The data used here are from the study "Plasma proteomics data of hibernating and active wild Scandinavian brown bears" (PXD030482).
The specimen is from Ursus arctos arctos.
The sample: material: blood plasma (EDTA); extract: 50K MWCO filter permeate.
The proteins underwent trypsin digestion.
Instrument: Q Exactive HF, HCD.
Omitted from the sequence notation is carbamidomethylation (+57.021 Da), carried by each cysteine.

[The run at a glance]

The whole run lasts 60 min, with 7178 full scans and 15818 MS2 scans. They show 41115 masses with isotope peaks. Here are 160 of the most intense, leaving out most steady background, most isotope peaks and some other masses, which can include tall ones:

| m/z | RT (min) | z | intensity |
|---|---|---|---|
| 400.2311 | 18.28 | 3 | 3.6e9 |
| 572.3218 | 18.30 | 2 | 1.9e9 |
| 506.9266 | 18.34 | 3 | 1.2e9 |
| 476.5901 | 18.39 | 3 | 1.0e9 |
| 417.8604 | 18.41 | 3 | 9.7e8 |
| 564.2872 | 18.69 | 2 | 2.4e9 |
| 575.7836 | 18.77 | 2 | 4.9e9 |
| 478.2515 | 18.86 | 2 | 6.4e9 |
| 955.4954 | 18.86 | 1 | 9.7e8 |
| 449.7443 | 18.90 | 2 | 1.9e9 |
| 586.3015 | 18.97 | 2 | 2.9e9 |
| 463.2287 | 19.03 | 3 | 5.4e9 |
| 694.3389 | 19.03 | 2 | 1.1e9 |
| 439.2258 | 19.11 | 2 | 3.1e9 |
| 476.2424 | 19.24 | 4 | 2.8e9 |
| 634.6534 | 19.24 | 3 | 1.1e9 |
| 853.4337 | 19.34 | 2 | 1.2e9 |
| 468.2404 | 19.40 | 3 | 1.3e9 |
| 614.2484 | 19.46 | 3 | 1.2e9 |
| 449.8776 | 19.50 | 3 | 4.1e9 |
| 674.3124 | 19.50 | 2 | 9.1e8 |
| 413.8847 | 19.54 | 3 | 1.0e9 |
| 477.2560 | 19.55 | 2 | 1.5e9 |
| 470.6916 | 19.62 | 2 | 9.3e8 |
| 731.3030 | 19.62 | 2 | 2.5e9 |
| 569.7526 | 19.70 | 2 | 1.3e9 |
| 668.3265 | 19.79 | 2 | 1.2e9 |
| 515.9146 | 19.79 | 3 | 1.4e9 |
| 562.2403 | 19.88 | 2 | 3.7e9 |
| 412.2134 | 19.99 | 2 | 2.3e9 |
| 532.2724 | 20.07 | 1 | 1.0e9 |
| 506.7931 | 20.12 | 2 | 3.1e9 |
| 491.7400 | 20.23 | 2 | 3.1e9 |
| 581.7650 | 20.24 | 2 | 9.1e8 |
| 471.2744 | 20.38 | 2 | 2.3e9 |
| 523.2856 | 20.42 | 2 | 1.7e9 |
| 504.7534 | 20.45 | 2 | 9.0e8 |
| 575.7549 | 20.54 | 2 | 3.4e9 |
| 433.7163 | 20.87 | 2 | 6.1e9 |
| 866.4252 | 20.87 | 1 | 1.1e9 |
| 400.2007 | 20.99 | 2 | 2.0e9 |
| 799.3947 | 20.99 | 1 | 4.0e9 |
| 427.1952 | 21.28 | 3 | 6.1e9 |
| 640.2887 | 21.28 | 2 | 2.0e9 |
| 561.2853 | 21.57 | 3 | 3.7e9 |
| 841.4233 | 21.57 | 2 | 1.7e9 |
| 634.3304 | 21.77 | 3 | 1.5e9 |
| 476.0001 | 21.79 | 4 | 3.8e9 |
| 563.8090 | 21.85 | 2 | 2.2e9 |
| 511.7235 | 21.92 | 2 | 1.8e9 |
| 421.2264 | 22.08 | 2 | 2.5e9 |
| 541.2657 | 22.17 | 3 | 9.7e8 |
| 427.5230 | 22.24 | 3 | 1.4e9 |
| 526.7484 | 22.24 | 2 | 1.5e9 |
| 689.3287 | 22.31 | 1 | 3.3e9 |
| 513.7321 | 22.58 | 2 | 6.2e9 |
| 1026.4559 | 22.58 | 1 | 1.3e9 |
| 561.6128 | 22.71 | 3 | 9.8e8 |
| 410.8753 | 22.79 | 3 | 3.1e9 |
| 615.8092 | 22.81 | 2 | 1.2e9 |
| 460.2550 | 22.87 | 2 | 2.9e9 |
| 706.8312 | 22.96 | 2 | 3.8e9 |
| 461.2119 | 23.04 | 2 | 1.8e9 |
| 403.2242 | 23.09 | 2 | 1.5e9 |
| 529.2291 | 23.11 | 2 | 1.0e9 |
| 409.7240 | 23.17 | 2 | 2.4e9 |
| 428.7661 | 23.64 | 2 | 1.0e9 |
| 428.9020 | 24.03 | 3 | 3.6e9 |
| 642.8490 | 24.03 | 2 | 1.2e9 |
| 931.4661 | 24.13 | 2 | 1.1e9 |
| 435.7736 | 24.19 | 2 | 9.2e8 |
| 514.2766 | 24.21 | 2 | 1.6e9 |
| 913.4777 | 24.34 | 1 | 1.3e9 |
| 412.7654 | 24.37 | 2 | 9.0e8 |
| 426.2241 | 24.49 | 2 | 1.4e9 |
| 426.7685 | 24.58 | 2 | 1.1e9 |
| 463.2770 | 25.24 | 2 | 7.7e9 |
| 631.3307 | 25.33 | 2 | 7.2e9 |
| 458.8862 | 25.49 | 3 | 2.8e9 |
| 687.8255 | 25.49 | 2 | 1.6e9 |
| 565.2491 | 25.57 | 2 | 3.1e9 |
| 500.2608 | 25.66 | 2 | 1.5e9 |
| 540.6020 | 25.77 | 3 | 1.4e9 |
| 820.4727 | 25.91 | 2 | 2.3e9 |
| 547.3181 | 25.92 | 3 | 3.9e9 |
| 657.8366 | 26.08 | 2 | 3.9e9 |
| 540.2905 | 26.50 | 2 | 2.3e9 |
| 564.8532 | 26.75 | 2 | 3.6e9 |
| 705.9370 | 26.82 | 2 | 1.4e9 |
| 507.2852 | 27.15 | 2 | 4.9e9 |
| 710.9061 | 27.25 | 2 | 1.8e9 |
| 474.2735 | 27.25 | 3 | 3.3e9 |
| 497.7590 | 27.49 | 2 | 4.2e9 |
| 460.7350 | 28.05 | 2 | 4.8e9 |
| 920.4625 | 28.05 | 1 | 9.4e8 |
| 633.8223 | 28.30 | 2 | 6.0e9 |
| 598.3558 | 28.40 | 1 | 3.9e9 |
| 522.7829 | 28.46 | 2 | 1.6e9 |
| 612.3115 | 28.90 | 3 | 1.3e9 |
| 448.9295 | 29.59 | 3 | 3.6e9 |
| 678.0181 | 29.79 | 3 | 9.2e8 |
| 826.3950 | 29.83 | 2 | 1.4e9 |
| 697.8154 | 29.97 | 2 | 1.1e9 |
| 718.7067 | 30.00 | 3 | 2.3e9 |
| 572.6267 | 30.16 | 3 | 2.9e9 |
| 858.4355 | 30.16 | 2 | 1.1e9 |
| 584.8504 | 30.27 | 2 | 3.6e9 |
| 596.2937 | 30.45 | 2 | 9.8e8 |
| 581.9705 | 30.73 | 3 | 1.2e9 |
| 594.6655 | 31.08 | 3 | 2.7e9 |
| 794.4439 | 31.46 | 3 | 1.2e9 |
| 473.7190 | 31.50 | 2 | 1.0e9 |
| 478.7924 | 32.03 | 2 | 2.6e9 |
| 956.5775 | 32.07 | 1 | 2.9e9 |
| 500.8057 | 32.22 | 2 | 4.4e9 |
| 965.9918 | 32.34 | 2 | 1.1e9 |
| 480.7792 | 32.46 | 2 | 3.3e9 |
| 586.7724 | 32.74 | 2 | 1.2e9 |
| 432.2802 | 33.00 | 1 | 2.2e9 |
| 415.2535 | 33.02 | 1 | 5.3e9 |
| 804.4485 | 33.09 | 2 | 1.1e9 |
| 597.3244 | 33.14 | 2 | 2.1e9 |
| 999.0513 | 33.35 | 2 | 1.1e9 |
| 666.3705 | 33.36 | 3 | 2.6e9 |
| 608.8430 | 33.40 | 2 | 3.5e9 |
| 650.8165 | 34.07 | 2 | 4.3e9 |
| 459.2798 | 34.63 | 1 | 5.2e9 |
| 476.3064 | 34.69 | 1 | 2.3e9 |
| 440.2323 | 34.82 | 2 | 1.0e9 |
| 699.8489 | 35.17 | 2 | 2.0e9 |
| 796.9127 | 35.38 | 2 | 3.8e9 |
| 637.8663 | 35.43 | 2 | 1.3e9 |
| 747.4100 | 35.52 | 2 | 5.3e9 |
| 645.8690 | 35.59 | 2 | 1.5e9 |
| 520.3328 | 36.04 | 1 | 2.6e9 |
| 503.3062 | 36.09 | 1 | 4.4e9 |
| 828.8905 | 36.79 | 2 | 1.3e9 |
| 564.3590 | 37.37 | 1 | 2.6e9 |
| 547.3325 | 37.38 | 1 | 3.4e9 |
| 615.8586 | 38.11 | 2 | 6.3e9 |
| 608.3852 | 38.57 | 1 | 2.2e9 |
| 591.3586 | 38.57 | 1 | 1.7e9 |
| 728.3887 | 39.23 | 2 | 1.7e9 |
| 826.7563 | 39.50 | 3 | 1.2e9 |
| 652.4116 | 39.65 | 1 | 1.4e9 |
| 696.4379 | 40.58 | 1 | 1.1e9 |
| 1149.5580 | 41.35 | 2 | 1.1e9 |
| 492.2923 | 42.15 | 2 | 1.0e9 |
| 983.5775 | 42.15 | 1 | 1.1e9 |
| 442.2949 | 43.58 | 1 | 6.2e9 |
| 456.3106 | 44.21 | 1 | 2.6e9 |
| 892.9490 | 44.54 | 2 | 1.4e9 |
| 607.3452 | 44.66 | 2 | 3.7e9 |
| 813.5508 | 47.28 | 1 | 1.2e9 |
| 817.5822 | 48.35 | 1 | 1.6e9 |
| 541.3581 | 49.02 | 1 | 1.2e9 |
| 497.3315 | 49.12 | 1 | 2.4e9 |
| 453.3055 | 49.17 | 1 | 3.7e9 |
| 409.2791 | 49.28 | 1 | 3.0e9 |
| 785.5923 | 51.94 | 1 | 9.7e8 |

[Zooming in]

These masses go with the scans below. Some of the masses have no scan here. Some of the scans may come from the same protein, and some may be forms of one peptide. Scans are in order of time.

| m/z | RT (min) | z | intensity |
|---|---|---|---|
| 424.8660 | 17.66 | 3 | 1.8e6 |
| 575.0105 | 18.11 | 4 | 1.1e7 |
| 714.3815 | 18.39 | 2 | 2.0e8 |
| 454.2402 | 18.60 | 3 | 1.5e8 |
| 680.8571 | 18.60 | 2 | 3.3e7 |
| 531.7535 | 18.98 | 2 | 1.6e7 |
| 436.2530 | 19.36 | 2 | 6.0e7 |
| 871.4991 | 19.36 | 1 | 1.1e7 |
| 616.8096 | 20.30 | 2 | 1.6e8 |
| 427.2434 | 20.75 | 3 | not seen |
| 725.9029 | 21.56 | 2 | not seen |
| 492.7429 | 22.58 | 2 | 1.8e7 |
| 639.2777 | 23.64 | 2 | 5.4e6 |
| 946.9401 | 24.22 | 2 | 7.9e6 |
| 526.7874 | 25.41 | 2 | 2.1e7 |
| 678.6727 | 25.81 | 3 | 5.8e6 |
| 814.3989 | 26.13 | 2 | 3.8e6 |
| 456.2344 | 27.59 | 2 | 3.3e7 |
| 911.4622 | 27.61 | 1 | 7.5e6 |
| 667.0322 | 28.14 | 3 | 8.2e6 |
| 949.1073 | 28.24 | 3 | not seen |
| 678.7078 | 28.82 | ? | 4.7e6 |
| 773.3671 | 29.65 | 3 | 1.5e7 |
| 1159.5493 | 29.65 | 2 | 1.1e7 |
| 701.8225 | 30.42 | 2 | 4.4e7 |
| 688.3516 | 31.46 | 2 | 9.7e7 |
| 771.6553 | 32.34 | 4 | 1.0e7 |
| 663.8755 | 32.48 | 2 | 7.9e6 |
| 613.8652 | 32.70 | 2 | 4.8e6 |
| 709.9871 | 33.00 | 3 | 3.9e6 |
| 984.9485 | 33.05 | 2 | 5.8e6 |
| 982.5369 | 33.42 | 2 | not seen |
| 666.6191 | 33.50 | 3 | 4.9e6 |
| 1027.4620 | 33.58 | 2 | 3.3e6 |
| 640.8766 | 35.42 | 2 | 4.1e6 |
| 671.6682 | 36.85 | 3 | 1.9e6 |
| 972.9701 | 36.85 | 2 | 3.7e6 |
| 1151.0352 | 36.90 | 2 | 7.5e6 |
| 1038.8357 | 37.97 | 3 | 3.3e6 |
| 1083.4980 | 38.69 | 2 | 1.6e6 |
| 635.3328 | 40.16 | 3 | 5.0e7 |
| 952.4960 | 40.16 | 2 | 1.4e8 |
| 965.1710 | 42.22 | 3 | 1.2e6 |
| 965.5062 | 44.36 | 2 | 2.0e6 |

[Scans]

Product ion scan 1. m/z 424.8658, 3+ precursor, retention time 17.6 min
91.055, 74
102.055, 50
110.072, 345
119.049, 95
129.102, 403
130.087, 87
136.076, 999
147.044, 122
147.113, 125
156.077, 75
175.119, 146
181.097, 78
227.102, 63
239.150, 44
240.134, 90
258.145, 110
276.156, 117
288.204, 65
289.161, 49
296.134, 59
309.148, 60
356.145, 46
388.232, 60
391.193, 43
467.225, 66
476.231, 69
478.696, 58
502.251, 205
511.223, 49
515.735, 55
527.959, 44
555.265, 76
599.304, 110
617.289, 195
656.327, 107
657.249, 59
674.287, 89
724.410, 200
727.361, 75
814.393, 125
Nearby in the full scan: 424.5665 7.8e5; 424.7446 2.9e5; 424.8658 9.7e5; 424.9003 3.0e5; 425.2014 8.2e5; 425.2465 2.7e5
Ranked matches:
  YGTHSAGPPEEK, very strong, 99%
Protein: Secretogranin-1 (CHGB, A0A452QXQ0, Ursus americanus)
Identified fragments:
ion	m/z
imm(E)	102.055
imm(H)	110.072
y1-H2O	129.102
y1-NH3	130.087
imm(Y)	136.076
y1	147.113
int. PE	227.102
y2-H2O	258.145
y2	276.156
int. GTH	296.134
int. PEE	356.145
y9-H2O 2+	467.225
y9 2+	476.231
y4	502.251
y11 2+	555.265
y5	599.304
y6	656.327
b7	674.287
y7	727.361
y8	814.393

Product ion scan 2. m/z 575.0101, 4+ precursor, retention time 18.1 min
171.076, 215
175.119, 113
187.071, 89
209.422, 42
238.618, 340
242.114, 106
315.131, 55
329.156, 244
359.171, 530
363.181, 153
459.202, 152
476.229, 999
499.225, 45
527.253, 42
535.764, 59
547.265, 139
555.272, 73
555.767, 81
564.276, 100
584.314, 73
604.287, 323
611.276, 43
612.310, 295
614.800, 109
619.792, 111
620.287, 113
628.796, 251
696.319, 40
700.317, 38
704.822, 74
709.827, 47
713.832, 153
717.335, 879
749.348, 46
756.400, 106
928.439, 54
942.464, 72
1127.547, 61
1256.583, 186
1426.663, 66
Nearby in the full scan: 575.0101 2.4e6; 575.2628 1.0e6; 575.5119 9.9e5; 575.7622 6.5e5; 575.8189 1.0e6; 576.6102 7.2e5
Ranked matches: not identified

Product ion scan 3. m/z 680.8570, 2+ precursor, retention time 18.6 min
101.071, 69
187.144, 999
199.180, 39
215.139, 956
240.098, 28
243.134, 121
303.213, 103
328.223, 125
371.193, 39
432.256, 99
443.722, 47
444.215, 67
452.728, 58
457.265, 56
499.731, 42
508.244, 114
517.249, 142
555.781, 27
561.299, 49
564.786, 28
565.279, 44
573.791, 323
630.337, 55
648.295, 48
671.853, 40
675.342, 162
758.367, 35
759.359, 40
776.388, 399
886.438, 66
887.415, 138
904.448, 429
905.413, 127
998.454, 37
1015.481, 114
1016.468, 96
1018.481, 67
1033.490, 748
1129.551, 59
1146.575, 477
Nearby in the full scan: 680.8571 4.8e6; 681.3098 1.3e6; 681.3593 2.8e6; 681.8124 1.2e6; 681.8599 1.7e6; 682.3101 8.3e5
Ranked matches:
  TLIEQTNEERK, very strong, 99%
Protein: Clusterin (CLU, A0A8M1FGB0, Ursus maritimus)
Identified fragments:
ion	m/z
imm(Q)	101.071
a2	187.144
b2	215.139
int. IE	243.134
y2	303.213
b3	328.223
int. IEQ	371.193
y3	432.256
y7-H2O 2+	443.722
y7-NH3 2+	444.215
y7 2+	452.728
b4	457.265
y8-H2O 2+	508.244
y8 2+	517.249
y4	561.299
y9-H2O 2+	564.786
y9-NH3 2+	565.279
y9 2+	573.791
y10 2+	630.337
precursor-H2O 2+	671.853
y5	675.342
y6-NH3	759.359
y6	776.388
y7-H2O	886.438
y7-NH3	887.415
y7	904.448
y8-H2O	1015.481
y8-NH3	1016.468
y8	1033.490
y9-NH3	1129.551
y9	1146.575

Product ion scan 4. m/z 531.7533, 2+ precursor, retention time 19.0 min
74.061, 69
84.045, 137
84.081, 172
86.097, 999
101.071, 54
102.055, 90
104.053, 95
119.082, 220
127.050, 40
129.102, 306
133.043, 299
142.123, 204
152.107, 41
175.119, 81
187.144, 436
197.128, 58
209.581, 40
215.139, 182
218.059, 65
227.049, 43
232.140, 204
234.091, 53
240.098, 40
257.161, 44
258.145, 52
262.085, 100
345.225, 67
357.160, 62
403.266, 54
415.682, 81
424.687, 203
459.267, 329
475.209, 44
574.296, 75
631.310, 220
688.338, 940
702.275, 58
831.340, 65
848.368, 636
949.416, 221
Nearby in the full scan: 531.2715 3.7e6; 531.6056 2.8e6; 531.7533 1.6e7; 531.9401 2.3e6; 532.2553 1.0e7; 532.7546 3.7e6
Ranked matches:
  ITCGGN(deam)NIGR, strong, 95%
Protein: Ig-like domain-containing protein (A0A452Q966, Ursus americanus)
Identified fragments:
ion	m/z
imm(T)	74.061
imm(L/I)	86.097
imm(C(cam))	133.043
y1	175.119
a2	187.144
b2-H2O	197.128
b2	215.139
int. CG	218.059
y2	232.140
int. TC-CO	234.091
int. TC	262.085
y3	345.225
b3-H2O	357.160
y8 2+	424.687
y4	459.267
y9 2+	475.209
y5	574.296
y6	631.310
y7	688.338
y8-NH3	831.340
y8	848.368
y9	949.416

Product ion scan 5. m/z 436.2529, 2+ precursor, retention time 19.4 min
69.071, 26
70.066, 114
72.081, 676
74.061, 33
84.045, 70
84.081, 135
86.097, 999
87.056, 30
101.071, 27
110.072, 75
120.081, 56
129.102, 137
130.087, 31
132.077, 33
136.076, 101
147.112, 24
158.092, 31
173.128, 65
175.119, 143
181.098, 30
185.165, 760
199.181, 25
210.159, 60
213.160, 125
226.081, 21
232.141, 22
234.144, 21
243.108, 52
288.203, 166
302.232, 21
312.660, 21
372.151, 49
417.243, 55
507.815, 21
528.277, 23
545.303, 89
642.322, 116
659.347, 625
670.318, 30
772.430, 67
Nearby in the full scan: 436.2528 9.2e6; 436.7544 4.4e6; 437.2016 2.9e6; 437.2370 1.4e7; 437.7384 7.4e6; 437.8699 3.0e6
Ranked matches:
  VINQELR, very strong, 99%
Protein: Apolipoprotein D (APOD, A0A452RAE8, Ursus americanus)
Identified fragments:
ion	m/z
imm(V)	72.081
imm(E-H2O)	84.045
imm(L/I)	86.097
imm(N)	87.056
imm(Q)	101.071
y1-NH3	158.092
y1	175.119
a2	185.165
b2	213.160
int. NQ	243.108
y2	288.203
int. NQE	372.151
y3	417.243
y4-NH3	528.277
y4	545.303
y5-NH3	642.322
y5	659.347
y6	772.430

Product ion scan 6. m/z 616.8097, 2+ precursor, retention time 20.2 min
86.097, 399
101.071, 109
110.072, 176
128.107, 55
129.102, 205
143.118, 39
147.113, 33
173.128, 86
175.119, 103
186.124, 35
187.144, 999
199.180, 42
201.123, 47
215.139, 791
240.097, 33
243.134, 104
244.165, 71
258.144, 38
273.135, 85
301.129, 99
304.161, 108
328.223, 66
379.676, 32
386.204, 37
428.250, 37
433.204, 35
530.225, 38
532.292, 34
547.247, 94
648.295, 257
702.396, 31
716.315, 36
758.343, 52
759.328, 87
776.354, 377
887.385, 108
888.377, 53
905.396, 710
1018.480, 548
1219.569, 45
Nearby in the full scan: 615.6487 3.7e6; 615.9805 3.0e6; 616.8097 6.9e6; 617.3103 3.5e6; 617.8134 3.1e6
Relative to scan 3, this peptide measures about 128.09 Da lighter. Shared peaks include scan 3's b2 and b3. Shifted by that mass: scan 3's y2 to 175.119 (y1 here), y3 to 304.161 (y2 here), y4 to 433.204 (y3 here), y5 to 547.247 (y4 here), y6 to 648.295 (y5 here).
Ranked matches:
  TLIEQTNEER, very strong, 99%
Protein: Clusterin (CLU, A0A8M1FGB0, Ursus maritimus)
Identified fragments:
ion	m/z
imm(L/I)	86.097
imm(Q)	101.071
y1	175.119
a2	187.144
b2	215.139
int. IE	243.134
y2	304.161
b3	328.223
y6-H2O 2+	379.676
y3	433.204
y4-NH3	530.225
y4	547.247
y5	648.295
y6-H2O	758.343
y6-NH3	759.328
y6	776.354
y7-H2O	887.385
y7-NH3	888.377
y7	905.396
y8	1018.480

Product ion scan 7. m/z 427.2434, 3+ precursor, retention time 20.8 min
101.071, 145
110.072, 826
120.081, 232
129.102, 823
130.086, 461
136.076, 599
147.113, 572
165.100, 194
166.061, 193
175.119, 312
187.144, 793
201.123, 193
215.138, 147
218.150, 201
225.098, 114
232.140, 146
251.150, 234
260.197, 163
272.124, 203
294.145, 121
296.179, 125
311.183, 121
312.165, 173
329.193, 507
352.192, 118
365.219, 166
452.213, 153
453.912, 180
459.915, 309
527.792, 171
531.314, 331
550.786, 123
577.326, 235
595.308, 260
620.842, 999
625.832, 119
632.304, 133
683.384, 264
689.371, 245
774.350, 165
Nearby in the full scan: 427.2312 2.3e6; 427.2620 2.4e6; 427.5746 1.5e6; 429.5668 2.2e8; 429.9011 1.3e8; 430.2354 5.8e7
Ranked matches:
  KDKYNVGDVLK picked at isotope +1, moderate, 75%
Protein: Complement factor H (CFH, A0A452TEG7, Ursus maritimus), if the peptide is right
Identified fragments:
ion	m/z
y1-H2O	129.102
y1-NH3	130.086
imm(Y)	136.076
y1	147.113
y2	260.197
int. VGD	272.124
b8-NH3 2+	452.213
y5	531.314
b5-NH3	632.304

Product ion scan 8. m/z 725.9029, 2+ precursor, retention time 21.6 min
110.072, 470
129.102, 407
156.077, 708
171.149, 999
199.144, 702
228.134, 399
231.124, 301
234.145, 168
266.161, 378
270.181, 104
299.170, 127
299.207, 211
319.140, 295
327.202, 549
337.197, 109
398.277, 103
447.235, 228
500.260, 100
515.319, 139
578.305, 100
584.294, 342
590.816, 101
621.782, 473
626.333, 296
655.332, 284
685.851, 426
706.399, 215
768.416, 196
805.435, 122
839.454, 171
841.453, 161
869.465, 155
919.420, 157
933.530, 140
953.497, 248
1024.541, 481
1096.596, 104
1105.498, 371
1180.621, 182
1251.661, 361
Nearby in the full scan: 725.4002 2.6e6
Ranked matches: unknown
A peptide near this m/z would explain some peaks: VVAGVANALAHKYH/2 at m/z 725.40, with y1 156.077, b2 199.144, b3 270.181, y2 319.140, b4 327.202, y3 447.235, y4 584.294, y5 655.332, y6 768.416, y7 839.454, y8 953.497, y11 1180.621, y12 1251.661

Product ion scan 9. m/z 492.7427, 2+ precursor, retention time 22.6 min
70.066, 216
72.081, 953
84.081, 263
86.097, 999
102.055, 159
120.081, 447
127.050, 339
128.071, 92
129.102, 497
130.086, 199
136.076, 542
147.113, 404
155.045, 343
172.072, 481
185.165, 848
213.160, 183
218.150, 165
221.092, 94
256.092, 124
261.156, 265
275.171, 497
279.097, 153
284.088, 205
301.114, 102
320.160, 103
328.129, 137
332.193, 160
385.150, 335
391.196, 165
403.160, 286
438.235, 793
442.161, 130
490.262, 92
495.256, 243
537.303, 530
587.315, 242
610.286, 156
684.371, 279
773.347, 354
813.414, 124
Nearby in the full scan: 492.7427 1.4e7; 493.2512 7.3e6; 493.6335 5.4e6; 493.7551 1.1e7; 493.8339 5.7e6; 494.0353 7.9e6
Ranked matches:
  GNEFVYGAK, very strong, 99%
Protein: Complement factor H (CFH, A0A452TEG7, Ursus maritimus)
Identified fragments:
ion	m/z
imm(V)	72.081
imm(K-NH3)	84.081
imm(E)	102.055
imm(F)	120.081
y1-H2O	129.102
y1-NH3	130.086
imm(Y)	136.076
y1	147.113
b2-NH3	155.045
b2	172.072
y2	218.150
int. YG	221.092
y3	275.171
b3-NH3	284.088
b3	301.114
int. VYG	320.160
int. VYGA	391.196
y4	438.235
y5	537.303
y6	684.371
y7	813.414

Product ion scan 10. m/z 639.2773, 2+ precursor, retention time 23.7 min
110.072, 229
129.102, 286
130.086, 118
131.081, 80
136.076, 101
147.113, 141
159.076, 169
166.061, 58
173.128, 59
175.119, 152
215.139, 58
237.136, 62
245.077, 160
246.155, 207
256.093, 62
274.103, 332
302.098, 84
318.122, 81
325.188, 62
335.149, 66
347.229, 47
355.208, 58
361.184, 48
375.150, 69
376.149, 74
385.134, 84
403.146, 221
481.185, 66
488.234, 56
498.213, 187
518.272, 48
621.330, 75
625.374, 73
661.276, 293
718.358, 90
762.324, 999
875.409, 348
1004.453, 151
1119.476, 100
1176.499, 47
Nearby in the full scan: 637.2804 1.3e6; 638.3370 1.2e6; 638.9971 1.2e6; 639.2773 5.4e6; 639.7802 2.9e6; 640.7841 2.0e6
Ranked matches:
  TGDEITYYCR, very strong, 99%
Protein: Complement factor H (CFH, A0A452TEG7, Ursus maritimus)
Identified fragments:
ion	m/z
a2	131.081
imm(Y)	136.076
b2	159.076
y1	175.119
int. IT	215.139
int. DE	245.077
b3-H2O	256.093
b3	274.103
int. GDE	302.098
y2-NH3	318.122
y2	335.149
a4	375.150
b4-H2O	385.134
b4	403.146
y3-NH3	481.185
y3	498.213
y4	661.276
y5	762.324
y6	875.409
y7	1004.453
y8	1119.476
y9	1176.499

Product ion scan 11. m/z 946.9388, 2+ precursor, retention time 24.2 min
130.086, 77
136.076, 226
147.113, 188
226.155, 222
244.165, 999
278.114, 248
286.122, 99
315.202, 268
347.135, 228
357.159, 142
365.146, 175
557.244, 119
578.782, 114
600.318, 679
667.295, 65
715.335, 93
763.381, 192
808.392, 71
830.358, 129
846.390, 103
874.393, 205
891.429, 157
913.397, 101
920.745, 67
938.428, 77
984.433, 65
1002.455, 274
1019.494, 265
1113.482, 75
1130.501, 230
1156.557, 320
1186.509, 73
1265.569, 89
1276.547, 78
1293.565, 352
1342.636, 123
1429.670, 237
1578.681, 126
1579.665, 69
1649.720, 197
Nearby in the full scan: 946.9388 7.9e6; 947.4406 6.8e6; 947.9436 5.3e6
Ranked matches:
  YNSVSWHQQYPGMAPK, moderate, 75%
Identified fragments:
ion	m/z
y1-NH3	130.086
imm(Y)	136.076
y1	147.113
y2-H2O	226.155
y2	244.165
b2	278.114
int. PGM	286.122
y3	315.202
b3-H2O	347.135
int. PGMA	357.159
b3	365.146
b9-NH3 2+	557.244
y10 2+	578.782
y6	600.318
y12 2+	715.335
y7	763.381
y14 2+	808.392
precursor-NH3 2+	938.428
b8-H2O	984.433
y9	1019.494
b9-NH3	1113.482
b9	1130.501
y10	1156.557
a10	1265.569
b10-NH3	1276.547
b10	1293.565
y11	1342.636
y12	1429.670
b13	1578.681
b14	1649.720

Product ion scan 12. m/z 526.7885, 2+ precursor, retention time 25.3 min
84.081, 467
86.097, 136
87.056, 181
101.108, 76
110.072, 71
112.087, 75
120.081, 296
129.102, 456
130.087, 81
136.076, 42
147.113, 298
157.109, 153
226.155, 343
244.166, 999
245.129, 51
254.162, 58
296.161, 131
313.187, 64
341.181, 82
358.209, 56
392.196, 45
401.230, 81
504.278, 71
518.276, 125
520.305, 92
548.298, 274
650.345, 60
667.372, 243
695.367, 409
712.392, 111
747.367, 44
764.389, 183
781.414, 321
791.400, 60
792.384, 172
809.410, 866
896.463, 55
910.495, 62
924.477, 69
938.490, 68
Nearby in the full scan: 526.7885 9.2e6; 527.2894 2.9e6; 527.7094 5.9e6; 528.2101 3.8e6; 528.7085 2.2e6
Ranked matches:
  RPFFFNPK, very strong, 99%
Protein: Clusterin (CLU, A0A8M1FGB0, Ursus maritimus)
Identified fragments:
ion	m/z
imm(K-NH3)	84.081
imm(N)	87.056
imm(K)	101.108
imm(R-NH3)	112.087
imm(F)	120.081
y1-H2O	129.102
y1-NH3	130.087
y1	147.113
y2-H2O	226.155
y2	244.166
int. PF	245.129
b2	254.162
y3-NH3	341.181
y3	358.209
int. PFF	392.196
b3	401.230
precursor-NH3 2+	518.276
a4	520.305
b4	548.298
a5	667.372
b5	695.367
a6	781.414
b6-H2O	791.400
b6-NH3	792.384
b6	809.410
y7	896.463

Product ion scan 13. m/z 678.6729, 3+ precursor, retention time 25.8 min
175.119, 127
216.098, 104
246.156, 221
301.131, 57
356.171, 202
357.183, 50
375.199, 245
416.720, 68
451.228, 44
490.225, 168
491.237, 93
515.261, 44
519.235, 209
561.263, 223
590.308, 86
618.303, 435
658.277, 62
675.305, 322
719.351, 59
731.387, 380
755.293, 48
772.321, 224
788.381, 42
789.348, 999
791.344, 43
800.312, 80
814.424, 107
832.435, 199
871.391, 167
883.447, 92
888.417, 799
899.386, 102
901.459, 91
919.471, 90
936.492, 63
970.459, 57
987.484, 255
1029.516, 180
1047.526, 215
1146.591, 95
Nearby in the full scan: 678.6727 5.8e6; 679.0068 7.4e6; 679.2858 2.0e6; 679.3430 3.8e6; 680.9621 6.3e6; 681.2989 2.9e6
Ranked matches:
  FAHYVITSQVVNNADEAR, very strong, 99%
Protein: Inter-alpha-trypsin inhibitor heavy chain H1 (ITIH1, A0A8M1FNZ0, Ursus maritimus)
Identified fragments:
ion	m/z
y1	175.119
int. SQ	216.098
y2	246.156
int. HY	301.131
b3	356.171
y3	375.199
b7 2+	416.720
b8-H2O 2+	451.228
y4	490.225
a4	491.237
b9-H2O 2+	515.261
b4	519.235
y5	561.263
a5	590.308
b5	618.303
y6-NH3	658.277
y6	675.305
b6	731.387
y7-NH3	772.321
y7	789.348
b7-H2O	814.424
b7	832.435
y8-NH3	871.391
y8	888.417
b8-H2O	901.459
b8	919.471
y9-NH3	970.459
y9	987.484
b9-H2O	1029.516
b9	1047.526
b10	1146.591

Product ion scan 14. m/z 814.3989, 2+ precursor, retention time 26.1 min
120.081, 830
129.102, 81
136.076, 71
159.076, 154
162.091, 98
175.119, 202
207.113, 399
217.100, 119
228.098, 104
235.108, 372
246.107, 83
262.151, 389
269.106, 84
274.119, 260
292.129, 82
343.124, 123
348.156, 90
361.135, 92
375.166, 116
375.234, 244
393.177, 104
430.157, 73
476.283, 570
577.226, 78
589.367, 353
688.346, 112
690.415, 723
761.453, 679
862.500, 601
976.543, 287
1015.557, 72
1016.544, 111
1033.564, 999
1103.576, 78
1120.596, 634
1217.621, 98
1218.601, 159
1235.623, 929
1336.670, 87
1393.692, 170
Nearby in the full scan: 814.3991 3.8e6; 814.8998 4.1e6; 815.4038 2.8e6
Ranked matches:
  FSGTN(deam)SGNTATLTISR, very strong, 99%
Protein: Ig-like domain-containing protein (A0A452Q966, Ursus americanus)
Identified fragments:
ion	m/z
imm(F)	120.081
int. GT	159.076
y1	175.119
a2	207.113
b2-H2O	217.100
int. SGT-H2O	228.098
b2	235.108
int. SGT	246.107
y2	262.151
b3-H2O	274.119
b3	292.129
int. SGTN(deam)	361.135
b4-H2O	375.166
y3	375.234
b4	393.177
y4	476.283
b6-H2O	577.226
y5	589.367
y14-H2O 2+	688.346
y6	690.415
y7	761.453
y8	862.500
y9	976.543
y10-H2O	1015.557
y10-NH3	1016.544
y10	1033.564
y11-NH3	1103.576
y11	1120.596
y12-H2O	1217.621
y12-NH3	1218.601
y12	1235.623
y13	1336.670
y14	1393.692

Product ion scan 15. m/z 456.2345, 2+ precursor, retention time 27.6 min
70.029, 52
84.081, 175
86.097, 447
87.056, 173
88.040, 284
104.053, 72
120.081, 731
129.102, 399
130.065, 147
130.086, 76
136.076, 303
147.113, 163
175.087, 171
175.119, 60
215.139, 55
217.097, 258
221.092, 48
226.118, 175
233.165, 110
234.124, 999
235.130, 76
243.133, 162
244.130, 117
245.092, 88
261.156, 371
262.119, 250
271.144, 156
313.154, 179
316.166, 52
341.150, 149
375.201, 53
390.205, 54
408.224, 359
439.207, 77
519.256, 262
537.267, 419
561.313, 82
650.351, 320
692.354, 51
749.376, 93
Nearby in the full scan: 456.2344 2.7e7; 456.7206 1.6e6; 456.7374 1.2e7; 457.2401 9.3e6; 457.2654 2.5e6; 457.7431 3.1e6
Ranked matches:
  NFIEFNK, very strong, 99%
Protein: Alpha-2-glycoprotein 1, zinc-binding (AZGP1, A0A452QYK8, Ursus americanus)
Identified fragments:
ion	m/z
imm(K-NH3)	84.081
imm(L/I)	86.097
a1	87.056
imm(F)	120.081
y1-H2O	129.102
y1-NH3	130.086
y1	147.113
int. IE-CO	215.139
a2	234.124
int. IE	243.133
y2-NH3	244.130
b2-NH3	245.092
y2	261.156
b2	262.119
b3	375.201
y6-H2O 2+	390.205
y3	408.224
y4-H2O	519.256
y4	537.267
y5	650.351

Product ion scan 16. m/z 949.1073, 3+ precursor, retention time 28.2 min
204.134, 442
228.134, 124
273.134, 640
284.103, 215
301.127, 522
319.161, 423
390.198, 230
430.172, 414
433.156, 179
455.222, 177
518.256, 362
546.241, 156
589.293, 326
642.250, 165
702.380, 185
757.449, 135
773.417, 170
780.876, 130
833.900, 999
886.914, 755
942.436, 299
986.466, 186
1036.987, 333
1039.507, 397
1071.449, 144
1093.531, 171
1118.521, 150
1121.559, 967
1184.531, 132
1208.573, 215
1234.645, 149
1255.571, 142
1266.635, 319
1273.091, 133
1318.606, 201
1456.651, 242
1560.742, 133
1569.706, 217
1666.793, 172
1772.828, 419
Ranked matches:
  NWETEITAQPDGGKAENCAALAGAAN(deam)GK, very strong, 99%
Protein: Tetranectin (CLEC3B, A0A384D5Y5, Ursus maritimus)
Identified fragments:
ion	m/z
y2	204.134
a2	273.134
b2-NH3	284.103
b2	301.127
y3	319.161
y4	390.198
b3	430.172
int. PDGGK	455.222
y6	518.256
y7	589.293
b5-H2O	642.250
y8	702.380
y9	773.417
y17 2+	780.876
y19 2+	886.914
y20-NH3 2+	942.436
y21 2+	986.466
y22 2+	1036.987
y23 2+	1093.531
y12	1118.521
b23-NH3 2+	1184.531
y25 2+	1208.573
b25-NH3 2+	1255.571
y26 2+	1273.091
y14	1318.606
y17	1560.742
y19	1772.828

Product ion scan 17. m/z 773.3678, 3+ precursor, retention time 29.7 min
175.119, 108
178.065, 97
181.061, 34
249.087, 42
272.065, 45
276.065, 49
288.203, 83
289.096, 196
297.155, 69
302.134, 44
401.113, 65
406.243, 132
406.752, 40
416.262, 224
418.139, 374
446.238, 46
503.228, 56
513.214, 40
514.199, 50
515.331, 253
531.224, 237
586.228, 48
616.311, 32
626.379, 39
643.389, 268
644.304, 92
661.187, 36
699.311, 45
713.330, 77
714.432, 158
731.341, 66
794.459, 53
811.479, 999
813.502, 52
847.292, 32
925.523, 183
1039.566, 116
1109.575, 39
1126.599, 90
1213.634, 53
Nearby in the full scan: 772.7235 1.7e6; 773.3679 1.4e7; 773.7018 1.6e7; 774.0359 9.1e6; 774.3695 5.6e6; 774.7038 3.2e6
Ranked matches:
  CQEILSVDCSSNNPAQVQLR, very strong, 99%
Protein: Clusterin (CLU, A0A8M1FGB0, Ursus maritimus)
Identified fragments:
ion	m/z
y1	175.119
int. DC	276.065
y2	288.203
b2	289.096
int. PAQ	297.155
int. SVD	302.134
b3-NH3	401.113
y7 2+	406.243
y3	416.262
b3	418.139
a4	503.228
b4-H2O	513.214
b4-NH3	514.199
y4	515.331
b4	531.224
a5	616.311
y5	643.389
b5	644.304
b6-H2O	713.330
y6	714.432
b6	731.341
y7-NH3	794.459
y7	811.479
y8	925.523
y9	1039.566
y10-NH3	1109.575
y10	1126.599
y11	1213.634

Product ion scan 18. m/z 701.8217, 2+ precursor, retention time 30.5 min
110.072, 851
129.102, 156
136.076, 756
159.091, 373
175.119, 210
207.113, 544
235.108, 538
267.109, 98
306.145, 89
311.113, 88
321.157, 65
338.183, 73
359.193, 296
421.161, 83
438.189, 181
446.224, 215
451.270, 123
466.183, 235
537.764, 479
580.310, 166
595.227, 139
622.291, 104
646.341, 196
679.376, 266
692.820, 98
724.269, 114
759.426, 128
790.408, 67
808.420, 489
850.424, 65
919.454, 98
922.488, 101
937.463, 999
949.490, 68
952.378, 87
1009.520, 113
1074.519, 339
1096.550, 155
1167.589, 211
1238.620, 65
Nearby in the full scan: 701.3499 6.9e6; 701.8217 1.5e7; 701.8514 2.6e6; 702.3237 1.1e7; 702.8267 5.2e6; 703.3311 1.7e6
Ranked matches: unknown
A peptide near this m/z would explain some peaks: YAASSYLSLSPDK/2 at m/z 701.35, with b2 235.108, b3 306.145, y3 359.193, y4 446.224, y6 646.341, y7 759.426, y8 922.488, y9 1009.520, y10 1096.550, y11 1167.589, y12 1238.620

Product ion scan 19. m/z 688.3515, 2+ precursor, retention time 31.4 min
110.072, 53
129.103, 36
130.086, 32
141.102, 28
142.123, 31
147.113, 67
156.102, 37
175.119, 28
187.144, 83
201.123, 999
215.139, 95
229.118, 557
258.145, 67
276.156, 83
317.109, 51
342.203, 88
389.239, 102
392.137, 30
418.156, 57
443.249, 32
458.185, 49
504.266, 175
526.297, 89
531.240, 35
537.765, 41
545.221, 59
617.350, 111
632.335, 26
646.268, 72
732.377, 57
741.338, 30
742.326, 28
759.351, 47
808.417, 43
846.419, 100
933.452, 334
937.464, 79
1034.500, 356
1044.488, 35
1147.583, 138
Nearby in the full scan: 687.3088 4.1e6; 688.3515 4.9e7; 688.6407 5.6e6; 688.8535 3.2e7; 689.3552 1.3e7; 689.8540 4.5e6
Ranked matches:
  DILTSNDIDIEK, very strong, 99%
Protein: Apolipoprotein D (APOD, A0A452RAE8, Ursus americanus)
Identified fragments:
ion	m/z
y1-H2O	129.103
y1-NH3	130.086
y1	147.113
int. LT-CO	187.144
a2	201.123
int. LT	215.139
b2	229.118
y2-H2O	258.145
y2	276.156
int. SND	317.109
b3	342.203
y3	389.239
int. TSND	418.156
b4	443.249
int. NDID	458.185
y4	504.266
y5	617.350
y6	732.377
b7-H2O	741.338
b7-NH3	742.326
b7	759.351
y7	846.419
y8	933.452
y9	1034.500
y10	1147.583

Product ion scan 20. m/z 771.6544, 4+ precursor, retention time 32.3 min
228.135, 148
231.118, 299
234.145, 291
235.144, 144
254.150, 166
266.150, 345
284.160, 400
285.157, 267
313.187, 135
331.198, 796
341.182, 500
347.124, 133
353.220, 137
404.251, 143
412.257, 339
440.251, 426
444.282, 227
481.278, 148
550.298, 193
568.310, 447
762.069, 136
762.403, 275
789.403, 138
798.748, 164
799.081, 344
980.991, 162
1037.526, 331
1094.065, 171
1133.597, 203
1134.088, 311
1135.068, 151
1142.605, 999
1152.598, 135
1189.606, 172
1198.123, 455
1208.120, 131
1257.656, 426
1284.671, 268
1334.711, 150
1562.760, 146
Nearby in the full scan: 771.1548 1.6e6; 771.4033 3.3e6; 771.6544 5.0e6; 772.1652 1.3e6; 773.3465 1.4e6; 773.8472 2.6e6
Ranked matches: unknown

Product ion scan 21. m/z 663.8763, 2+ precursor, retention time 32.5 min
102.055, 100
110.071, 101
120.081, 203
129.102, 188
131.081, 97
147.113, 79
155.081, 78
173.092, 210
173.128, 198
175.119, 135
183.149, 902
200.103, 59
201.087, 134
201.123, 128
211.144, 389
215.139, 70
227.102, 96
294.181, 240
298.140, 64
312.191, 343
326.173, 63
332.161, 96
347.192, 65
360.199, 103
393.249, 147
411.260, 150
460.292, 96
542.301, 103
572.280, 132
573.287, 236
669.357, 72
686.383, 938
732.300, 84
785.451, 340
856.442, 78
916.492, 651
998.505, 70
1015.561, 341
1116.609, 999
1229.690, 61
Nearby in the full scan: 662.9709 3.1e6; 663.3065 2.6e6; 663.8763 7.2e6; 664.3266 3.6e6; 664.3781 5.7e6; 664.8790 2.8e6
Ranked matches:
  PITVMVPEVVSR, very strong, 99%
Protein: Clusterin (CLU, A0A8M1FGB0, Ursus maritimus)
Identified fragments:
ion	m/z
imm(E)	102.055
int. TV-CO	173.128
y1	175.119
a2	183.149
int. TV	201.123
b2	211.144
int. IT	215.139
int. PE	227.102
b3-H2O	294.181
b3	312.191
int. VPE	326.173
int. TVM	332.161
b4-H2O	393.249
b4	411.260
y4	460.292
b5	542.301
y6-NH3	669.357
y6	686.383
y7	785.451
y8	916.492
y9	1015.561
y10	1116.609
y11	1229.690

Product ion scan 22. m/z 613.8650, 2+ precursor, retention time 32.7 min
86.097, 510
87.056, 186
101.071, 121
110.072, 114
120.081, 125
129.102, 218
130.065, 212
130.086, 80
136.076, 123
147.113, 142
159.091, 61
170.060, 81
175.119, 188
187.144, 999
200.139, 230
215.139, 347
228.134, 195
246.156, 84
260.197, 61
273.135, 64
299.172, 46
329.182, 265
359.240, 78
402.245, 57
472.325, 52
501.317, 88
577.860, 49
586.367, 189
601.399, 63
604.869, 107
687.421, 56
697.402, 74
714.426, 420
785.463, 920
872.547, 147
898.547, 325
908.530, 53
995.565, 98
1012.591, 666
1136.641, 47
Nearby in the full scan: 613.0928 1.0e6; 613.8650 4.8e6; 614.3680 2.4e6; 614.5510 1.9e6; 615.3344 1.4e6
Ranked matches:
  TLNLAQNLLAR, very strong, 99%
Protein: Carboxypeptidase N subunit 2 (CPN2, A0A8M1F2X0, Ursus maritimus)
Identified fragments:
ion	m/z
imm(L/I)	86.097
imm(N)	87.056
imm(Q)	101.071
y1	175.119
a2	187.144
int. LN-CO	200.139
b2	215.139
int. LN	228.134
y2	246.156
int. NLA	299.172
b3	329.182
y3	359.240
y4	472.325
y5	586.367
y6-NH3	697.402
y6	714.426
y7	785.463
y8	898.547
y9-NH3	995.565
y9	1012.591

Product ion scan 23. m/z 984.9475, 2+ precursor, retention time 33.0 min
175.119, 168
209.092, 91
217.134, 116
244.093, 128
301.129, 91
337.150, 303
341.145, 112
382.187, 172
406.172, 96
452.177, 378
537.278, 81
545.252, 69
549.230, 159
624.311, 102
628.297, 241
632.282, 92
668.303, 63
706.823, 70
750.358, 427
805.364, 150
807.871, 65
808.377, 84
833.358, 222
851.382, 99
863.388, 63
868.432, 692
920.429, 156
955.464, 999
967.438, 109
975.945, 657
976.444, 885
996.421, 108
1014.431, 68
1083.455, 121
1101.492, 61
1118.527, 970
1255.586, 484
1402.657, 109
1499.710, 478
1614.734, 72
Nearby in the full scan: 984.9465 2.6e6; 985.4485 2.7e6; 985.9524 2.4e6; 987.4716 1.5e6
Ranked matches:
  EPQDPFHYSPFSSFQR, very strong, 99%
Protein: Clusterin (CLU, A0A8M1FGB0, Ursus maritimus)
Identified fragments:
ion	m/z
y1	175.119
b2-H2O	209.092
int. QD	244.093
int. HY	301.129
b3-H2O	337.150
int. PQD	341.145
int. PFH	382.187
b4-H2O	452.177
y4	537.278
int. PFHY	545.252
b5-H2O	549.230
y5	624.311
y10 2+	628.297
int. PFHYS	632.282
y12 2+	750.358
y13 2+	807.871
y13 2+ isotope	808.377
b7-H2O	833.358
y14-NH3 2+	863.388
y7	868.432
y15 2+	920.429
y8	955.464
precursor-H2O 2+	975.945
precursor-NH3 2+	976.444
b8-H2O	996.421
b8	1014.431
b9-H2O	1083.455
y9-NH3	1101.492
y9	1118.527
y10	1255.586
y11	1402.657
y12	1499.710
y13	1614.734

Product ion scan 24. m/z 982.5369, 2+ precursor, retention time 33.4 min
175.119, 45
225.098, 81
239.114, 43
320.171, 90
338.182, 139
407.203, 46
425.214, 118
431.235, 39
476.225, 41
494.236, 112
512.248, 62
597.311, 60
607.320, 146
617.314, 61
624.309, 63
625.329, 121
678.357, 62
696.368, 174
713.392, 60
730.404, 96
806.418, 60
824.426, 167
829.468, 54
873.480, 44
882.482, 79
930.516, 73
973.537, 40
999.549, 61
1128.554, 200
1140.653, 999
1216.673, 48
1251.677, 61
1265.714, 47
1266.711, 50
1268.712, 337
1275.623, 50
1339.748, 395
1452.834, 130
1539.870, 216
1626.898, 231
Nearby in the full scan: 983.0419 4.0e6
Ranked matches:
  VTHSSLAQPLTVLWQGAR, very strong, 99%
Protein: Alpha-2-glycoprotein 1, zinc-binding (AZGP1, A0A452QYK8, Ursus americanus)
Identified fragments:
ion	m/z
y1	175.119
int. HS	225.098
int. TH	239.114
b3-H2O	320.171
b3	338.182
b4-H2O	407.203
b4	425.214
y4	431.235
b5-H2O	494.236
b5	512.248
b6-H2O	607.320
y5	617.314
b6	625.329
b7-H2O	678.357
b7	696.368
y6	730.404
b8-H2O	806.418
b8	824.426
y7	829.468
y16-H2O 2+	873.480
y16 2+	882.482
y8	930.516
precursor-H2O 2+	973.537
y10	1140.653
b12-H2O	1216.673
y11-NH3	1251.677
y11	1268.712
y12	1339.748
y13	1452.834
y14	1539.870
y15	1626.898

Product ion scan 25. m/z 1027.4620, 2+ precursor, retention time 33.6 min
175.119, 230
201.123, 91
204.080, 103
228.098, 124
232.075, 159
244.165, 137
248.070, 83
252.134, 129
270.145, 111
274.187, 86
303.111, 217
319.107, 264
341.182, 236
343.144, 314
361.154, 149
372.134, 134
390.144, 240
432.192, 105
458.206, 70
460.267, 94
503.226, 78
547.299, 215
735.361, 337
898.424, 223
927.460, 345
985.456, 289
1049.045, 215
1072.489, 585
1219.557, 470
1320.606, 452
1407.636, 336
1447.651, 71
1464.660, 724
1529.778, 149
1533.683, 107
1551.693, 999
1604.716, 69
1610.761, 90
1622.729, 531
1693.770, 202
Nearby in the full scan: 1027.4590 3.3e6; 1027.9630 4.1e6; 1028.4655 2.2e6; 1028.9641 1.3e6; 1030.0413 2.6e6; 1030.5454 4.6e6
Ranked matches:
  LSCAASGSTFSSYGMSWVR, moderate, 75%
Identified fragments:
ion	m/z
y1	175.119
b2	201.123
int. CA-CO	204.080
int. CA	232.075
int. SC	248.070
y2	274.187
int. CAA	303.111
int. SCA	319.107
b3-H2O	343.144
b3	361.154
int. SCAA	390.144
b4	432.192
y3	460.267
b5	503.226
y4	547.299
y6	735.361
y7	898.424
y8	985.456
y9	1072.489
y10	1219.557
y11	1320.606
y12	1407.636
y13	1464.660
y14-H2O	1533.683
y14	1551.693
y15-H2O	1604.716
y15	1622.729
y16	1693.770

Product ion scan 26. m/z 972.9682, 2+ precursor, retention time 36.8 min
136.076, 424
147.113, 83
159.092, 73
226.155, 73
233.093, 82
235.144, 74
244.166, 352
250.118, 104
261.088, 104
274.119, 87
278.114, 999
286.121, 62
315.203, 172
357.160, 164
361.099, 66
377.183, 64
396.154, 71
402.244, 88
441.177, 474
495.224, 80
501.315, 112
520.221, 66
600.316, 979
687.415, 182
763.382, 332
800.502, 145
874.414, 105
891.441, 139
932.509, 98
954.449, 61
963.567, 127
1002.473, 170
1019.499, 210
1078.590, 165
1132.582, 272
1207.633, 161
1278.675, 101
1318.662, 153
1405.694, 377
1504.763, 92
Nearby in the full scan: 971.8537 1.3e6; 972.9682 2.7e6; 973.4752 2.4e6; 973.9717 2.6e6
Ranked matches:
  YNYVSWLQQYPGMAPK, moderate, 75%
Identified fragments:
ion	m/z
imm(Y)	136.076
y1	147.113
imm(W)	159.092
y2-H2O	226.155
y2	244.166
a2	250.118
b2-NH3	261.088
int. SW	274.119
b2	278.114
int. PGM	286.121
y3	315.203
int. PGMA	357.160
int. NYV	377.183
b3	441.177
y6	600.316
y7	763.382
y8-NH3	874.414
y8	891.441
y9-NH3	1002.473
y9	1019.499
y10	1132.582
y11	1318.662
y12	1405.694
y13	1504.763

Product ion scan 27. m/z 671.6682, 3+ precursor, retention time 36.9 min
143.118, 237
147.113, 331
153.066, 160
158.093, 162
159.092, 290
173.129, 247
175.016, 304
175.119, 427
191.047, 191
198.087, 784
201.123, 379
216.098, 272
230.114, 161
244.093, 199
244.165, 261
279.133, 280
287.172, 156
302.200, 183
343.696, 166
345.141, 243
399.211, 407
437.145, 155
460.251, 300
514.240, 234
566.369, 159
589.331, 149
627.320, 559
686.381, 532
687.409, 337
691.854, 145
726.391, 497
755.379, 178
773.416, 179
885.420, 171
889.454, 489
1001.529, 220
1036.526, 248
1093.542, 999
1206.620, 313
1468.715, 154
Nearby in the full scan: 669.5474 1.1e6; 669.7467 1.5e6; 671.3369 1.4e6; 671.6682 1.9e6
Ranked matches:
  GSAVTQDFLGFYVLDSHR picked at isotope +1, very strong, 99%
Protein: Inter-alpha-trypsin inhibitor heavy chain H1 (ITIH1, A0A8M1FNZ0, Ursus maritimus)
Identified fragments:
ion	m/z
y1-NH3	158.093
int. VT-CO	173.129
y1	175.119
b3-H2O	198.087
int. VT	201.123
b3	216.098
int. TQ	230.114
int. QD	244.093
int. TQD	345.141
y3	399.211
y4	514.240
y5	627.320
y6	726.391
y7	889.454
y8	1036.526
y9	1093.542
y10	1206.620
y12	1468.715

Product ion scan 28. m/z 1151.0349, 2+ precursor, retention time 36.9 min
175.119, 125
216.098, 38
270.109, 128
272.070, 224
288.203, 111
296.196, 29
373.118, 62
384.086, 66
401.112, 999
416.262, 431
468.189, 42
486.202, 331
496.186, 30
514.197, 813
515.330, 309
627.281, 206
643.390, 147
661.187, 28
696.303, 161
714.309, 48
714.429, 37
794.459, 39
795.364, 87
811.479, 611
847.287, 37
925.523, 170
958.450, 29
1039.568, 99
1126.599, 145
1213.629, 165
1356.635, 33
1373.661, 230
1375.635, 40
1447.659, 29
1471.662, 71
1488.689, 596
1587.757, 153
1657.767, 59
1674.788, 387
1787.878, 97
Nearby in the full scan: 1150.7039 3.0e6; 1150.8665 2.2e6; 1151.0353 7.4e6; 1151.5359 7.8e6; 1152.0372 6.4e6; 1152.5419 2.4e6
Against scan 17, the neutral mass is about 17.03 Da lighter. The peaks in common include that scan's y4, y5, y6, y7, y8, y9, y10 and y11. Moved by the same mass: that scan's b2 to 272.070, b3 to 401.112, b4 to 514.197, b5 to 627.281, b6 to 714.309.
Ranked matches:
  CQ(-nh3)EILSVDCSSNNPAQVQLR, moderate, 75%
Protein: Clusterin (CLU, A0A8M1FGB0, Ursus maritimus), if the peptide is right
Identified fragments:
ion	m/z
y1	175.119
b2	272.070
y2	288.203
a3	373.118
b3-NH3	384.086
b3	401.112
y3	416.262
a4	486.202
b4-H2O	496.186
b4	514.197
y4	515.330
b5	627.281
y5	643.390
b6-H2O	696.303
b6	714.309
y6	714.429
y7-NH3	794.459
b7-H2O	795.364
y7	811.479
y8	925.523
y9	1039.568
y10	1126.599
y11	1213.629
y12-NH3	1356.635
y12	1373.661
y13-NH3	1471.662
y13	1488.689
y14	1587.757
y15-NH3	1657.767
y15	1674.788
y16	1787.878

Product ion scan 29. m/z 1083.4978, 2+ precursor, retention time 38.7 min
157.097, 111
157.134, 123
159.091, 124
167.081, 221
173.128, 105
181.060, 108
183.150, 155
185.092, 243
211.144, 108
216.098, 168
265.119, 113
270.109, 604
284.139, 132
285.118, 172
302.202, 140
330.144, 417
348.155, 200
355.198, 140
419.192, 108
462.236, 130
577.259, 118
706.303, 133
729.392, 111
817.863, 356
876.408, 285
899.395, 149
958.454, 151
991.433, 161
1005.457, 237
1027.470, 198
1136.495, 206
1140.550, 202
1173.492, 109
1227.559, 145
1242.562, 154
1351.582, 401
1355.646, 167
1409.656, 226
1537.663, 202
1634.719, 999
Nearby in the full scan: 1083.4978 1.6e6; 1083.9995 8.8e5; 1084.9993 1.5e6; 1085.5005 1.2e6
Ranked matches:
  AIPSYPWSQMEGIEDWEK, very strong, 99%
Protein: Alpha-2-glycoprotein 1, zinc-binding (AZGP1, A0A452QYK8, Ursus americanus)
Identified fragments:
ion	m/z
int. PS-CO	157.097
a2	157.134
imm(W)	159.091
int. PS-H2O	167.081
int. IP-CO	183.150
int. PS	185.092
int. IP	211.144
int. SQ	216.098
int. PW	284.139
int. PSY-H2O	330.144
int. PSY	348.155
y3	462.236
y4	577.259
y5	706.303
y13 2+	817.863
y7	876.408
y14 2+	899.395
y16 2+	991.433
y8	1005.457
y9	1136.495
y11	1351.582
y12	1537.663
y13	1634.719

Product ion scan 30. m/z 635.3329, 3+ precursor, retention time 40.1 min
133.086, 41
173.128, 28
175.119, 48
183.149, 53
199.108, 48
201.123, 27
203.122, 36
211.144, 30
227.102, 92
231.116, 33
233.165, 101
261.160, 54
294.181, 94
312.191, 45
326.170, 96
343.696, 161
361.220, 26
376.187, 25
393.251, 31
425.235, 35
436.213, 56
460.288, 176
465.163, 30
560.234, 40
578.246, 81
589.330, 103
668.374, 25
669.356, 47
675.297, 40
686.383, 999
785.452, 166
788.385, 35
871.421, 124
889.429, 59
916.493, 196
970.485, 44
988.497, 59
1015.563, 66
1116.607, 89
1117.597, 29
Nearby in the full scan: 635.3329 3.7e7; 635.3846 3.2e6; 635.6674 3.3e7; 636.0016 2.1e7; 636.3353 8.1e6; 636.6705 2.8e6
Against scan 21, this peptide measures about 577.24 Da heavier. Shared peaks include that scan's y1, y4, y6, y7, y8, y9 and y10. Moved by the same mass: that scan's b2 to 788.385 (b7 here), b3 to 889.429 (b8 here), b4 to 988.497 (b9 here).
Ranked matches:
  LFDSDPITVMVPEVVSR, very strong, 99%
Protein: Clusterin (CLU, A0A8M1FGB0, Ursus maritimus)
Identified fragments:
ion	m/z
int. TV-CO	173.128
y1	175.119
int. PI-CO	183.149
int. PE-CO	199.108
int. TV	201.123
int. VM-CO	203.122
int. PI	211.144
int. PE	227.102
int. VM	231.116
a2	233.165
b2	261.160
int. PIT-H2O	294.181
int. PIT	312.191
int. DPI	326.170
y6 2+	343.696
y3	361.220
b3	376.187
y4	460.288
int. FDSD	465.163
b5-H2O	560.234
b5	578.246
y5	589.330
y6-H2O	668.374
y6-NH3	669.356
b6	675.297
y6	686.383
y7	785.452
b7	788.385
b8-H2O	871.421
b8	889.429
y8	916.493
b9-H2O	970.485
b9	988.497
y9	1015.563
y10	1116.607

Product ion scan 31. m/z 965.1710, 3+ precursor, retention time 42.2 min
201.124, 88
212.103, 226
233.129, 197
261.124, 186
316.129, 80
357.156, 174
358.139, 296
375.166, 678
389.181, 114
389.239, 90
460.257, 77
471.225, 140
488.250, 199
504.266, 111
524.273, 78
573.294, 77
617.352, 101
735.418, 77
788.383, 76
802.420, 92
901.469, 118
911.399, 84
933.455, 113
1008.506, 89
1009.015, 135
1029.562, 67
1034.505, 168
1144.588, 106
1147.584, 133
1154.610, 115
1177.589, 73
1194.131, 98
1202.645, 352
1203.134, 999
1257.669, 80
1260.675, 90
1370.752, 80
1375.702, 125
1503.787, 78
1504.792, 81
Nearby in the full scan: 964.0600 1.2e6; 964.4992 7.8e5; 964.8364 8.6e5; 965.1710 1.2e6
Ranked matches:
  NPYLPPETVTYLKDILTSNDIDIEK picked at isotope +2, very strong, 99%
Protein: Apolipoprotein D (APOD, A0A452RAE8, Ursus americanus)
Identified fragments:
ion	m/z
int. TV	201.124
b2	212.103
int. PY-CO	233.129
int. PY	261.124
b3-H2O	357.156
b3-NH3	358.139
b3	375.166
y3	389.239
a4	460.257
b4-NH3	471.225
b4	488.250
y4	504.266
int. PPETV	524.273
y5	617.352
y8	933.455
y9	1034.505
y10	1147.584
y21-NH3 2+	1194.131
y21 2+	1202.645
y11	1260.675
y12	1375.702
y13	1503.787
y13 isotope	1504.792

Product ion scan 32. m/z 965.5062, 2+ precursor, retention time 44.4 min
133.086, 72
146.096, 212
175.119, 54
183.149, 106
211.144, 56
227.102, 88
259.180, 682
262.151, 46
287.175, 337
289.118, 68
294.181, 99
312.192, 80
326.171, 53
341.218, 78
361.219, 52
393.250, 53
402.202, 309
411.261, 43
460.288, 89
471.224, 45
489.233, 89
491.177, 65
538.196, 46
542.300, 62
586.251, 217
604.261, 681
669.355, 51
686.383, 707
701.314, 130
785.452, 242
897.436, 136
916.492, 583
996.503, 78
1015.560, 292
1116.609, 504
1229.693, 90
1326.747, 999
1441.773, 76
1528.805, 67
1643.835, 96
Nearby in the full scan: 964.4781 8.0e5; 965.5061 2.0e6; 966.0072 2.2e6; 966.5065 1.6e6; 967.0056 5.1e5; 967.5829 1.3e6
Compared with scan 30, this peptide measures about 26.02 Da heavier. Recurring here: that scan's y1, y3, y4, y6, y7, y8, y9 and y10. Shifted by that mass: that scan's b2 to 287.175, b3 to 402.202, b5 to 604.261, b6 to 701.314.
Ranked matches:
  (+26)-LFDSDPITVMVPEVVSR, strong, 90%
Protein: Clusterin (CLU, A0A8M1FGB0, Ursus maritimus)
Identified fragments:
ion	m/z
y1	175.119
int. PI-CO	183.149
int. PI	211.144
int. PE	227.102
a2	259.180
y2	262.151
b2	287.175
int. PIT-H2O	294.181
int. PIT	312.192
int. DPI	326.171
y3	361.219
b3	402.202
int. PITV	411.261
y4	460.288
b4-H2O	471.224
b4	489.233
int. PITVM	542.300
b5-H2O	586.251
b5	604.261
y6-NH3	669.355
y6	686.383
b6	701.314
y7	785.452
b8-H2O	897.436
y8	916.492
b9-H2O	996.503
y9	1015.560
y10	1116.609
y11	1229.693
y12	1326.747
y13	1441.773
y14	1528.805
y15	1643.835

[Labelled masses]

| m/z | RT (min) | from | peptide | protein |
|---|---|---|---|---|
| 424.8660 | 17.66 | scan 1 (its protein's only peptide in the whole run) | YGTHSAGPPEEK | CHGB (rests on one peptide) |
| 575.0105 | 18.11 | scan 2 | unknown | - |
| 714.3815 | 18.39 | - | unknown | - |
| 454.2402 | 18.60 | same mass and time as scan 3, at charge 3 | TLIEQTNEERK | CLU |
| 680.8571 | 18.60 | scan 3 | TLIEQTNEERK | CLU |
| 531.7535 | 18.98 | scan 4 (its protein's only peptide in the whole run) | ITCGGN(deam)NIGR | Ig-like domain-containing protein (A0A452Q966) (rests on one peptide) |
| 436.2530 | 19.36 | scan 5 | VINQELR | APOD |
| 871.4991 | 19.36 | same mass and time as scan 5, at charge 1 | VINQELR | APOD |
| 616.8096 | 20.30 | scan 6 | TLIEQTNEER | CLU |
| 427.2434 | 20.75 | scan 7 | KDKYNVGDVLK picked at isotope +1 (uncertain) | CFH, if the peptide is right |
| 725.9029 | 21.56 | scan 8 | unknown | - |
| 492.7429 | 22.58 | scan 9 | GNEFVYGAK | CFH |
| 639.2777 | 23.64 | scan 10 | TGDEITYYCR | CFH |
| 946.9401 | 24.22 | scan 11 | YNSVSWHQQYPGMAPK (uncertain) | - |
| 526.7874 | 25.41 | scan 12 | RPFFFNPK | CLU |
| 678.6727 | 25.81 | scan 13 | FAHYVITSQVVNNADEAR | ITIH1 |
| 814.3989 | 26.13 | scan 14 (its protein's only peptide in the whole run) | FSGTN(deam)SGNTATLTISR | Ig-like domain-containing protein (A0A452Q966) (rests on one peptide) |
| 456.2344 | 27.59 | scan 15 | NFIEFNK | AZGP1 |
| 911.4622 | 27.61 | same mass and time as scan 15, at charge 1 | NFIEFNK | AZGP1 |
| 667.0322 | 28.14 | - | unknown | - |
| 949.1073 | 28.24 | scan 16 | NWETEITAQPDGGKAENCAALAGAAN(deam)GK | CLEC3B |
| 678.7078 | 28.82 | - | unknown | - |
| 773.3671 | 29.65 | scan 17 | CQEILSVDCSSNNPAQVQLR | CLU |
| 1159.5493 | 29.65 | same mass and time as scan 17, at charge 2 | CQEILSVDCSSNNPAQVQLR | CLU |
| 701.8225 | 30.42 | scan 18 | unknown | - |
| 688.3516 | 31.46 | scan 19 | DILTSNDIDIEK | APOD |
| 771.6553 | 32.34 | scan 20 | unknown | - |
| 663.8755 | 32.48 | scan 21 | PITVMVPEVVSR | CLU |
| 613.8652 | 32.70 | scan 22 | TLNLAQNLLAR | CPN2 |
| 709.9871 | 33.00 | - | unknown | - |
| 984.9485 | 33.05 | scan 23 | EPQDPFHYSPFSSFQR | CLU |
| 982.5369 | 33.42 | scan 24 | VTHSSLAQPLTVLWQGAR | AZGP1 |
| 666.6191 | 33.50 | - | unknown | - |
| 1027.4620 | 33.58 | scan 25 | LSCAASGSTFSSYGMSWVR (uncertain) | - |
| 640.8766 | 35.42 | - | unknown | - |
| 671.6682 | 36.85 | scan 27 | GSAVTQDFLGFYVLDSHR picked at isotope +1 | ITIH1 |
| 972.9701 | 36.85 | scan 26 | YNYVSWLQQYPGMAPK (uncertain) | - |
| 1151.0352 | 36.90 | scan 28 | CQ(-nh3)EILSVDCSSNNPAQVQLR (uncertain) | CLU, if the peptide is right |
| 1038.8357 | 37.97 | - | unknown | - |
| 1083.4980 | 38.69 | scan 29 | AIPSYPWSQMEGIEDWEK | AZGP1 |
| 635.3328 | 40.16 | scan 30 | LFDSDPITVMVPEVVSR | CLU |
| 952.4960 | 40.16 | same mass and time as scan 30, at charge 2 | LFDSDPITVMVPEVVSR | CLU |
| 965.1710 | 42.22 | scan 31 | NPYLPPETVTYLKDILTSNDIDIEK picked at isotope +2 | APOD |
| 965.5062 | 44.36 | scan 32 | (+26)-LFDSDPITVMVPEVVSR | CLU |

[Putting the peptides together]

- Scans 3, 6, 12, 17, 21, 23, 30 and 32: 7 peptides of Clusterin (CLU, A0A8M1FGB0, Ursus maritimus). These scans cover residues 87-97, 228-251, 331-350 and 435-451 of its 475 residues. Scan 28 may belong here too.
- Scans 4 and 14: 2 peptides of Ig-like domain-containing protein (A0A452Q966, Ursus americanus). These scans cover residues 22-31 and 63-78 of its 101 residues.
- Scans 5, 19 and 31: 3 peptides of Apolipoprotein D (APOD, A0A452RAE8, Ursus americanus). These scans cover residues 76-82 and 152-176 of its 189 residues.
- Scans 9 and 10: 2 peptides of Complement factor H (CFH, A0A452TEG7, Ursus maritimus). These scans cover residues 88-96 and 273-282 of its 1138 residues. Scan 7 may belong here too.
- Scans 13 and 27: 2 peptides of Inter-alpha-trypsin inhibitor heavy chain H1 (ITIH1, A0A8M1FNZ0, Ursus maritimus). These scans cover residues 65-82 and 804-821 of its 910 residues.
- Scans 15, 24 and 29: 3 peptides of Alpha-2-glycoprotein 1, zinc-binding (AZGP1, A0A452QYK8, Ursus americanus). These scans cover residues 68-85, 143-149 and 284-301 of its 311 residues.